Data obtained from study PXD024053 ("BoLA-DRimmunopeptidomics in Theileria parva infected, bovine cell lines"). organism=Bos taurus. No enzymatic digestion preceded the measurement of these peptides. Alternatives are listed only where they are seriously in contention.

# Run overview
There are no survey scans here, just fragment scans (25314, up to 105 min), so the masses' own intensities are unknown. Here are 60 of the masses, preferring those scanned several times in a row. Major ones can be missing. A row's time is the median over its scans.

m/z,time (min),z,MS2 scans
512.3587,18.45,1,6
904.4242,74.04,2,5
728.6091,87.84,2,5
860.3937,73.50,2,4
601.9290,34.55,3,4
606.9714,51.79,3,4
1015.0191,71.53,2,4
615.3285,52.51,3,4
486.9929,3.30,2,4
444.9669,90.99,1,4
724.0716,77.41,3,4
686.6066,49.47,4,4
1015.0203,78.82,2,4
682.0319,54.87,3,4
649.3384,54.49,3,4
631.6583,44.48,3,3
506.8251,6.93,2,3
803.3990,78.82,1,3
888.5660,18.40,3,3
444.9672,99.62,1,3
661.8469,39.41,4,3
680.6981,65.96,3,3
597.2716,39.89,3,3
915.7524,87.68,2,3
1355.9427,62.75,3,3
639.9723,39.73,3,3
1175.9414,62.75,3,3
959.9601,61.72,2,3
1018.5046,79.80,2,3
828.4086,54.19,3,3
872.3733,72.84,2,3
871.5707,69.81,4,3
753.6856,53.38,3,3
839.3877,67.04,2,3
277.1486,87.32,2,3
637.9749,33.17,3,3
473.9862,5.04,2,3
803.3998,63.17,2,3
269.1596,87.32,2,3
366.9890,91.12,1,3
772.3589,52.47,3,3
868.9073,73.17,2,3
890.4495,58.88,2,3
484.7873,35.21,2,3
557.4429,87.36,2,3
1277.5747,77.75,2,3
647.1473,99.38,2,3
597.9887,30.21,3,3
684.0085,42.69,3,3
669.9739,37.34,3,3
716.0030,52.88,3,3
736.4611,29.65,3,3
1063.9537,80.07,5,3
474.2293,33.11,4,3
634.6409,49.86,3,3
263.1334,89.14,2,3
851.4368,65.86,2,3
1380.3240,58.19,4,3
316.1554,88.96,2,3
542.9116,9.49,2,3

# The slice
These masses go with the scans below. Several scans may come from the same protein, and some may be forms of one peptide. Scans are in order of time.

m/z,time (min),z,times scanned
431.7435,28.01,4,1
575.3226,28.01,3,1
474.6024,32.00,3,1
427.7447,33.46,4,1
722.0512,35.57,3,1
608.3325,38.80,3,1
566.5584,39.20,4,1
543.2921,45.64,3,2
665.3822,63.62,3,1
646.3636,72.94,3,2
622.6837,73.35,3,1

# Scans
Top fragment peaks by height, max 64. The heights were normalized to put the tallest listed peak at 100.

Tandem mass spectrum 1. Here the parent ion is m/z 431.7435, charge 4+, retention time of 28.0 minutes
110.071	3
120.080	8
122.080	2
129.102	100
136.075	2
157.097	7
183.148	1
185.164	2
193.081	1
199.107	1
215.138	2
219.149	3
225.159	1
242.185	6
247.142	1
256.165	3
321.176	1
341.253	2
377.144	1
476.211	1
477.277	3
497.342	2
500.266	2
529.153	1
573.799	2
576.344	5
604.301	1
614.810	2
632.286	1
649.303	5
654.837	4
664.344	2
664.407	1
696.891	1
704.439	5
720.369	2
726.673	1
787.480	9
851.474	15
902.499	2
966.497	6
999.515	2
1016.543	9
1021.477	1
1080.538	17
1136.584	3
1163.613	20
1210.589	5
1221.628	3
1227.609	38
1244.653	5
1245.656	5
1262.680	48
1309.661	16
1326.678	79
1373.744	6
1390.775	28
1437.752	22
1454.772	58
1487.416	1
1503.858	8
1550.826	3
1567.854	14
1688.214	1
Peptide: GVIKVFNDM(+15.99)KVRKSS (99%)
Protein: Cofilin-1 (CFL1, Q5E9F7)
Annotation: 120.080 immonium F; 129.102 a(2); 157.097 b(2); 193.081 y(2); 219.149 internal VF-CO; 242.185 a(3); 247.142 internal VF; 321.176 y(3); 341.253 internal VIK; 377.144 internal FND; 476.211 internal VFND; 477.277 y(4); 497.342 b(5); 576.344 y(5); 654.837 y(11)-H2O++; 704.439 y(6); 787.480 y(7)-CH4SO; 851.474 y(7); 902.499 y(8)-CH4SO; 966.497 y(8); 1016.543 y(9)-CH4SO; 1080.538 y(9); 1163.613 y(10)-CH4SO; 1210.589 y(10)-NH3; 1227.609 y(10); 1262.680 y(11)-CH4SO; 1309.661 y(11)-NH3; 1326.678 y(11); 1390.775 y(12)-CH4SO; 1437.752 y(12)-NH3; 1454.772 y(12); 1503.858 y(13)-CH4SO; 1550.826 y(13)-NH3; 1567.854 y(13)

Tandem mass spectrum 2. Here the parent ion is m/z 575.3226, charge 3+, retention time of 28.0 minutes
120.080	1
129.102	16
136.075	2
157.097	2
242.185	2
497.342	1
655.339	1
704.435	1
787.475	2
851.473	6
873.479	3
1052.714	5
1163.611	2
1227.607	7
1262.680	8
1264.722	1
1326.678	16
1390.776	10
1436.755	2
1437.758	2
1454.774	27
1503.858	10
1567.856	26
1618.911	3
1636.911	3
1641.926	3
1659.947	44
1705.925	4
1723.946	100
The same neutral mass as scan 1, in a different charge state and at about the same time. The peaks in common include that scan's b(2), b(5), y(6), y(7), y(10), y(11), y(12) and y(13).
Peptide: GVIKVFNDM(+15.99)KVRKSS (99%)
Protein: Cofilin-1 (CFL1, Q5E9F7)
Annotation: 120.080 immonium F; 129.102 a(2); 157.097 b(2); 242.185 a(3); 497.342 b(5); 704.435 y(6); 787.475 y(7)-CH4SO; 851.473 y(7); 873.479 b(8); 1163.611 y(10)-CH4SO; 1227.607 y(10); 1262.680 y(11)-CH4SO; 1326.678 y(11); 1390.776 y(12)-CH4SO; 1436.755 y(12)-H2O; 1437.758 y(12)-NH3; 1454.774 y(12); 1503.858 y(13)-CH4SO; 1567.856 y(13); 1618.911 b(14); 1723.946 parent

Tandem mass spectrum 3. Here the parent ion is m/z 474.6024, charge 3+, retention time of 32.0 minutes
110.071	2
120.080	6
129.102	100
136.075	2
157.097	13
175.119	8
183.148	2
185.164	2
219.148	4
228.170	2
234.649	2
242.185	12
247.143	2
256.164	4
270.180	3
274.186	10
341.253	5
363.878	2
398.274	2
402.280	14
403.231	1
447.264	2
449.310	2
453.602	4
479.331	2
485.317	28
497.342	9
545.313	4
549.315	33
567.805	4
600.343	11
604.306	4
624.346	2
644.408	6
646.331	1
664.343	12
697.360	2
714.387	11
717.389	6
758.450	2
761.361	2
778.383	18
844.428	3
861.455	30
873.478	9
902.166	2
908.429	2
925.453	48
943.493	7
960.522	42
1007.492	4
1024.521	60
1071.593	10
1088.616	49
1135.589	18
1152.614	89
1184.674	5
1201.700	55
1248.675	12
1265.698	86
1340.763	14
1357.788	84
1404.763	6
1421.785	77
Against scan 1, this peptide measures about 302.16 Da lighter. The peaks in common include that scan's b(2) and b(5). Moved by the same mass: that scan's y(4) to 175.119 (y(1) here), y(5) to 274.186 (y(2) here), y(6) to 402.280 (y(3) here), y(7) to 549.315 (y(4) here), y(8) to 664.343 (y(5) here).
Peptide: GVIKVFNDM(+15.99)KVR (99%)
Protein: Cofilin-1 (CFL1, Q5E9F7)
Annotation: 120.080 immonium F; 129.102 a(2); 157.097 b(2); 175.119 y(1); 219.148 internal VF-CO; 228.170 internal KV; 242.185 a(3); 247.143 internal VF; 270.180 b(3); 274.186 y(2); 341.253 internal VIK; 398.274 b(4); 402.280 y(3); 479.331 b(5)-H2O; 485.317 y(4)-CH4SO; 497.342 b(5); 549.315 y(4); 567.805 y(9)-H2O++; 600.343 y(5)-CH4SO; 624.346 b(11)++; 644.408 b(6); 646.331 y(5)-H2O; 664.343 y(5); 714.387 y(6)-CH4SO; 758.450 b(7); 761.361 y(6)-NH3; 778.383 y(6); 861.455 y(7)-CH4SO; 873.478 b(8); 908.429 y(7)-NH3; 925.453 y(7); 960.522 y(8)-CH4SO; 1007.492 y(8)-NH3; 1024.521 y(8); 1088.616 y(9)-CH4SO; 1135.589 y(9)-NH3; 1152.614 y(9); 1201.700 y(10)-CH4SO; 1248.675 y(10)-NH3; 1265.698 y(10); 1421.785 parent

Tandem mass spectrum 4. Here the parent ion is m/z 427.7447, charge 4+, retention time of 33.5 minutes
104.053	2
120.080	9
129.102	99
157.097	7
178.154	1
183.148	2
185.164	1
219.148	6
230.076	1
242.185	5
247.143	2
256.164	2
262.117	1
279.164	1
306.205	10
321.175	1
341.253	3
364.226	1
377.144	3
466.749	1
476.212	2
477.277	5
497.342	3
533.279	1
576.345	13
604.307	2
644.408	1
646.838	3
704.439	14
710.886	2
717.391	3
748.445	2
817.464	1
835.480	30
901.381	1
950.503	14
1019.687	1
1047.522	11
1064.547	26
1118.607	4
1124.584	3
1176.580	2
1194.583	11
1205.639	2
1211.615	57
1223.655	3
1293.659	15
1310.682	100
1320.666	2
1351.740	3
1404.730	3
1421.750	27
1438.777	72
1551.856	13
Compared with scan 1, this peptide measures about 16.00 Da lighter. The peaks in common include scan 1's b(2), b(5), y(3), y(4), y(5) and y(6). Shifted by that mass: that scan's y(7) to 835.480, y(8) to 950.503, y(9) to 1064.547, y(10) to 1211.615, y(11) to 1310.682.
Peptide: GVIKVFNDMKVRKSS (99%)
Protein: Cofilin-1 (CFL1, Q5E9F7)
Annotation: 104.053 immonium M; 120.080 immonium F; 129.102 a(2); 157.097 b(2); 219.148 internal VF-CO; 230.076 internal ND; 242.185 a(3); 247.143 internal VF; 262.117 internal FN; 279.164 y(7)+++; 321.175 y(3); 341.253 internal VIK; 377.144 internal FND; 466.749 y(8)-H2O++; 476.212 internal VFND; 477.277 y(4); 497.342 b(5); 576.345 y(5); 644.408 b(6); 646.838 y(11)-H2O++; 704.439 y(6); 710.886 y(12)-H2O++; 817.464 y(7)-H2O; 835.480 y(7); 950.503 y(8); 1047.522 y(9)-NH3; 1064.547 y(9); 1194.583 y(10)-NH3; 1211.615 y(10); 1293.659 y(11)-NH3; 1310.682 y(11); 1421.750 y(12)-NH3; 1438.777 y(12); 1551.856 y(13)

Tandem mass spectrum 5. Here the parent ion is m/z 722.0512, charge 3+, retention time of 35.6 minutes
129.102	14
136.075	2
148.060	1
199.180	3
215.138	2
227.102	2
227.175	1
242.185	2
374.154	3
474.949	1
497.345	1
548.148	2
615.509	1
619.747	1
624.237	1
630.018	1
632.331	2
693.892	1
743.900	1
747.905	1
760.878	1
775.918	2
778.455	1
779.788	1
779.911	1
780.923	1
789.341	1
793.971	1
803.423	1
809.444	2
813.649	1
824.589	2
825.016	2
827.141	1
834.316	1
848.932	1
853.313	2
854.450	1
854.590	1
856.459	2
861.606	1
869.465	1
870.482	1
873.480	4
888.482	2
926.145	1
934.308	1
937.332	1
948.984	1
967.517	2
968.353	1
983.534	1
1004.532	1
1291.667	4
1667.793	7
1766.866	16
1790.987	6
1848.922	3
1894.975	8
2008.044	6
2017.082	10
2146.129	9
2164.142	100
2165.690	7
Against scan 4, the neutral mass is about 456.18 Da heavier. Recurring here: scan 4's b(5). Moved by the same mass: that scan's y(7) to 1291.667 (y(11) here), y(10) to 1667.793 (y(14) here), y(11) to 1766.866 (y(15) here), y(12) to 1894.975 (y(16) here), y(13) to 2008.044 (y(17) here).
Peptide: GVIKVFNDMKVRKSSTPEE (99%)
Protein: Cofilin-1 (CFL1, Q5E9F7)
Annotation: 129.102 a(2); 148.060 y(1); 242.185 a(3); 374.154 y(3); 497.345 b(5); 760.878 y(13)++; 856.459 b(8)-NH3; 873.480 b(8); 1291.667 y(11); 1667.793 y(14); 1766.866 y(15); 1790.987 b(16); 1894.975 y(16); 2008.044 y(17); 2017.082 b(18); 2164.142 parent

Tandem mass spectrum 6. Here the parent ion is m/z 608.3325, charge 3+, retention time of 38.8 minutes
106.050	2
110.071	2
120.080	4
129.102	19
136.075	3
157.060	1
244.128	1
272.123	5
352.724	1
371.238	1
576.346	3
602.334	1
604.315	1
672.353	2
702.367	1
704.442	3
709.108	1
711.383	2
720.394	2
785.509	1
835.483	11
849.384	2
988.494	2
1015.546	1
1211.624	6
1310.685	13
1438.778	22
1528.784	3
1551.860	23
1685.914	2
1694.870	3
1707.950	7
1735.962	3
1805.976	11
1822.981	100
Compared with scan 4, this peptide measures about 115.03 Da heavier. Shared peaks include scan 4's y(5), y(6), y(7), y(10), y(11), y(12) and y(13). Moved by the same mass: that scan's b(2) to 272.123 (b(3) here).
Peptide: DGVIKVFNDMKVRKSS (99%)
Protein: Cofilin-1 (CFL1, Q5E9F7)
Annotation: 106.050 y(1); 120.080 immonium F; 244.128 a(3); 272.123 b(3); 352.724 y(6)++; 576.346 y(5); 602.334 parent-H2O+++; 704.442 y(6); 711.383 y(12)-NH3++; 835.483 y(7); 1211.624 y(10); 1310.685 y(11); 1438.778 y(12); 1551.860 y(13); 1707.950 y(15); 1822.981 parent

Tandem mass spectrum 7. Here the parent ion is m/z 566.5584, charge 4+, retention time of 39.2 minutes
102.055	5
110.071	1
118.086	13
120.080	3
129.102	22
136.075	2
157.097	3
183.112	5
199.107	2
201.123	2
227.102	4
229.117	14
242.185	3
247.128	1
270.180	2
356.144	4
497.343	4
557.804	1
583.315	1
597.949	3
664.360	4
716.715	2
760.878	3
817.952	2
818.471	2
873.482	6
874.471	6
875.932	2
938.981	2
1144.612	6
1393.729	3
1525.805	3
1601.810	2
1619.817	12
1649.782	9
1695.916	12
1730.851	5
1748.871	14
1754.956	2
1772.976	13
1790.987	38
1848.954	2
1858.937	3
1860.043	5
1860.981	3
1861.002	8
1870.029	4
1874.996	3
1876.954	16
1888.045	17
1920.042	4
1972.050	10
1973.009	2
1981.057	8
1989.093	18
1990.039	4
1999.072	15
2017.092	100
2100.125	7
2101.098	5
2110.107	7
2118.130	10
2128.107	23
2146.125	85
Against scan 5, the neutral mass is about 99.07 Da heavier. Shared peaks include scan 5's b(5), b(8), b(16) and b(18). Shifted by that mass: scan 5's y(1) to 247.128 (y(2) here).
Peptide: GVIKVFNDMKVRKSSTPEEV (90%)
Protein: Cofilin-1 (CFL1, Q5E9F7)
Annotation: 102.055 immonium E; 118.086 y(1); 120.080 immonium F; 129.102 a(2); 157.097 b(2); 199.107 internal TP; 227.102 internal PE; 229.117 y(2)-H2O; 242.185 a(3); 247.128 y(2); 270.180 b(3); 356.144 internal PEE; 497.343 b(5); 557.804 b(10)-H2O++; 873.482 b(8); 1748.871 y(15)-H2O; 1772.976 b(16)-H2O; 1790.987 b(16); 1860.043 a(17); 1870.029 b(17)-H2O; 1888.045 b(17); 1989.093 a(18); 1999.072 b(18)-H2O; 2017.092 b(18); 2118.130 a(19); 2128.107 b(19)-H2O; 2146.125 b(19)

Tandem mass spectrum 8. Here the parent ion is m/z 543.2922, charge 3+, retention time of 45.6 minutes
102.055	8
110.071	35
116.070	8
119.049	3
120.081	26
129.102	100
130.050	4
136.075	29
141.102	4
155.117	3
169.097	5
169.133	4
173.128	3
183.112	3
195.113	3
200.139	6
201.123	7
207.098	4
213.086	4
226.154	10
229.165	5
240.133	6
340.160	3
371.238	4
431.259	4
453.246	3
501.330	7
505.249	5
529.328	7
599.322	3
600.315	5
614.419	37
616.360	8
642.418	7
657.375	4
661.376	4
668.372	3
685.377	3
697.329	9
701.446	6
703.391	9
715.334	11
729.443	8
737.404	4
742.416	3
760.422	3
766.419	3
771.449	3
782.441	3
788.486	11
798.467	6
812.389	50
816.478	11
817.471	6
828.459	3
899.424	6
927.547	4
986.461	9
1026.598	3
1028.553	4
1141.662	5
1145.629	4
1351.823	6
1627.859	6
Peptide: RKMLISSPDFLSHP (98%)
Protein: Low-density lipoprotein receptor-related protein 8 (LRP8, F6PYA5)
Annotation: 110.071 immonium H; 116.070 y(1); 120.081 immonium F; 340.160 y(3); 453.246 y(4); 501.330 a(4); 529.328 b(4); 600.315 y(5); 614.419 a(5); 642.418 b(5); 697.329 y(6)-H2O; 701.446 a(6); 715.334 y(6); 729.443 b(6); 798.467 b(7)-H2O; 812.389 y(7); 816.478 b(7); 899.424 y(8); 986.461 y(9); 1028.553 b(9); 1627.859 parent

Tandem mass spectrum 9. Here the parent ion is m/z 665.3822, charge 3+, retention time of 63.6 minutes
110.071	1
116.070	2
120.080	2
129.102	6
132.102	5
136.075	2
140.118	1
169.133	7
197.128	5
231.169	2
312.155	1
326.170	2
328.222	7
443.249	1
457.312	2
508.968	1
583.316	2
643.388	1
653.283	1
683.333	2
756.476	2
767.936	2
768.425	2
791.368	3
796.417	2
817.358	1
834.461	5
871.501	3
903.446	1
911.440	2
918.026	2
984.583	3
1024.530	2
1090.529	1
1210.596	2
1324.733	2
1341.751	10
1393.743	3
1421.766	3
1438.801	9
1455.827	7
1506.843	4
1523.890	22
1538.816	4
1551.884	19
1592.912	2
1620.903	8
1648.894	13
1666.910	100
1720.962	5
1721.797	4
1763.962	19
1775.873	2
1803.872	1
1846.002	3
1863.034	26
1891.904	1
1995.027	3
Peptide: KSLKWLDLKDNPLDPVL (99%)
Protein: Leucine-rich repeat-containing protein 59 (LRRC59, Q5E9X4)
Annotation: 132.102 y(1); 169.133 internal PV-CO; 197.128 internal PV; 231.169 y(2); 312.155 internal DPV; 326.170 internal PLD; 328.222 y(3); 443.249 y(4); 457.312 b(4); 643.388 b(5); 756.476 b(6); 767.936 b(13)-NH3++; 871.501 b(7); 984.583 b(8); 1324.733 b(11)-NH3; 1341.751 b(11); 1421.766 b(12)-NH3; 1438.801 b(12); 1523.890 a(13); 1551.884 b(13); 1648.894 b(14)-H2O; 1666.910 b(14); 1763.962 b(15); 1846.002 b(16)-NH3; 1863.034 b(16)

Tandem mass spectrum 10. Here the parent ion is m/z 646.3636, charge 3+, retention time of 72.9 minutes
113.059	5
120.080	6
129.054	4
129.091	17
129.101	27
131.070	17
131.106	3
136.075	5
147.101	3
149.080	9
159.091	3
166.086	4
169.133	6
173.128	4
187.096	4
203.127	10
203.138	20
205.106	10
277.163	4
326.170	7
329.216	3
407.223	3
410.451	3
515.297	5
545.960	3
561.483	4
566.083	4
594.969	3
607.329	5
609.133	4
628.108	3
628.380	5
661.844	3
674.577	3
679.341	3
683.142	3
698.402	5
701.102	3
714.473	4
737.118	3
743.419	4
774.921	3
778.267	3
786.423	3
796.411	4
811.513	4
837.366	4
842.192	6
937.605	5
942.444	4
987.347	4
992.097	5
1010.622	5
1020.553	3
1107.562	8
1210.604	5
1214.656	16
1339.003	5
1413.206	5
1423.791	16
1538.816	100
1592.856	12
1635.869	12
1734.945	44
Peptide: SLKWLDLKDNPLDPVLA (99%)
Protein: Leucine-rich repeat-containing protein 59 (LRRC59, Q5E9X4)
Annotation: 159.091 immonium W; 173.128 a(2); 203.138 y(2); 326.170 internal PLD; 329.216 b(3); 515.297 b(4); 607.329 b(10)++; 628.380 b(5); 796.411 y(14)-NH3++; 1423.791 b(12); 1538.816 b(13); 1635.869 b(14); 1734.945 b(15)

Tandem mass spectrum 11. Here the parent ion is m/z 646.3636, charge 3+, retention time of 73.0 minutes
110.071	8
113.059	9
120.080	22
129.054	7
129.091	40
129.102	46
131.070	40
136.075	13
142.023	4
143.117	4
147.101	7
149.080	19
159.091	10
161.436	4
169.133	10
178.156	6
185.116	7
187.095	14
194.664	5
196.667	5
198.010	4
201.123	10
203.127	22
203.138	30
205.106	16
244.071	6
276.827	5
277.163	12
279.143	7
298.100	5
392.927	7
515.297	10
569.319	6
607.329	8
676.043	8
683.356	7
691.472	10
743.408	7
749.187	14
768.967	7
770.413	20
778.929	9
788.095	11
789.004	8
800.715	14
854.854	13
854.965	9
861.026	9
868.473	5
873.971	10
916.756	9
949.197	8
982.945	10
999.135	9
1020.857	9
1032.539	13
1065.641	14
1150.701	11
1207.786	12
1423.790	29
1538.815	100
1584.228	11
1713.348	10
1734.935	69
The same precursor as scan 10 and at about the same time. Shared peaks include scan 10's b(4), b(10)++, b(12), b(13), b(15) and y(2).
Peptide: SLKWLDLKDNPLDPVLA (90%)
Protein: Leucine-rich repeat-containing protein 59 (LRRC59, Q5E9X4)
Annotation: 159.091 immonium W; 201.123 b(2); 203.138 y(2); 515.297 b(4); 607.329 b(10)++; 743.408 b(6); 1423.790 b(12); 1538.815 b(13); 1734.935 b(15)

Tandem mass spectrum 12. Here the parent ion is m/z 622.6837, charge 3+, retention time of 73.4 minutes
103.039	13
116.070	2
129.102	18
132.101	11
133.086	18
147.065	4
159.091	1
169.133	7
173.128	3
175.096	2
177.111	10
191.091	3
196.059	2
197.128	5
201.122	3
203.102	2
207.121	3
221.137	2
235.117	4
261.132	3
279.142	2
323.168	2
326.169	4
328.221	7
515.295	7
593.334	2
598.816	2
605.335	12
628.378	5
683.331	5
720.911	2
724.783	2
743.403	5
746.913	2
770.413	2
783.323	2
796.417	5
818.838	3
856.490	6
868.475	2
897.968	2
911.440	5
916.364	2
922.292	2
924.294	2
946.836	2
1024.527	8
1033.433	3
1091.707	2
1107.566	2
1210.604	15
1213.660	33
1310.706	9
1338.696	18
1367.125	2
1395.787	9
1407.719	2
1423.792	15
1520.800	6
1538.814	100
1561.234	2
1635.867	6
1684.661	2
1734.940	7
Relative to scan 10, the neutral mass is about 71.04 Da lighter. The peaks in common include scan 10's b(4), b(5), b(12), b(13), b(14) and b(15). Shifted by that mass: that scan's y(2) to 132.101 (y(1) here).
Peptide: SLKWLDLKDNPLDPVL (99%)
Protein: Leucine-rich repeat-containing protein 59 (LRRC59, Q5E9X4)
Annotation: 132.101 y(1); 159.091 immonium W; 169.133 internal PV-CO; 173.128 a(2); 197.128 internal PV; 201.122 b(2); 326.169 internal PLD; 328.221 y(3); 515.295 b(4); 598.816 b(10)-NH3++; 628.378 b(5); 743.403 b(6); 856.490 b(7); 1213.660 b(10); 1310.706 b(11); 1395.787 a(12); 1423.792 b(12); 1520.800 b(13)-H2O; 1538.814 b(13); 1635.867 b(14); 1734.940 b(15)

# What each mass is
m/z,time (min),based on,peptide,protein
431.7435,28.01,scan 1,GVIKVFNDM(+15.99)KVRKSS,CFL1
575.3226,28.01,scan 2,GVIKVFNDM(+15.99)KVRKSS,CFL1
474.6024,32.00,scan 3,GVIKVFNDM(+15.99)KVR,CFL1
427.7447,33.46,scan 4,GVIKVFNDMKVRKSS,CFL1
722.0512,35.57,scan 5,GVIKVFNDMKVRKSSTPEE,CFL1
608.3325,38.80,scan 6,DGVIKVFNDMKVRKSS,CFL1
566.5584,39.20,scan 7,GVIKVFNDMKVRKSSTPEEV,CFL1
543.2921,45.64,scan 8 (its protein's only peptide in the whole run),RKMLISSPDFLSHP,LRP8 (rests on one peptide)
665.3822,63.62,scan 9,KSLKWLDLKDNPLDPVL,LRRC59
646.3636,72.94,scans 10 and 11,SLKWLDLKDNPLDPVLA,LRRC59
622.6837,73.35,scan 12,SLKWLDLKDNPLDPVL,LRRC59

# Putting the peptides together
- Scans 1, 2, 3, 4, 5, 6 and 7: 5 peptides of Cofilin-1 (CFL1, Q5E9F7). These scans cover residues 9-29 of its 166 residues.
- Scans 9, 10, 11 and 12: 3 peptides of Leucine-rich repeat-containing protein 59 (LRRC59, Q5E9X4). These scans cover residues 108-125 of its 306 residues.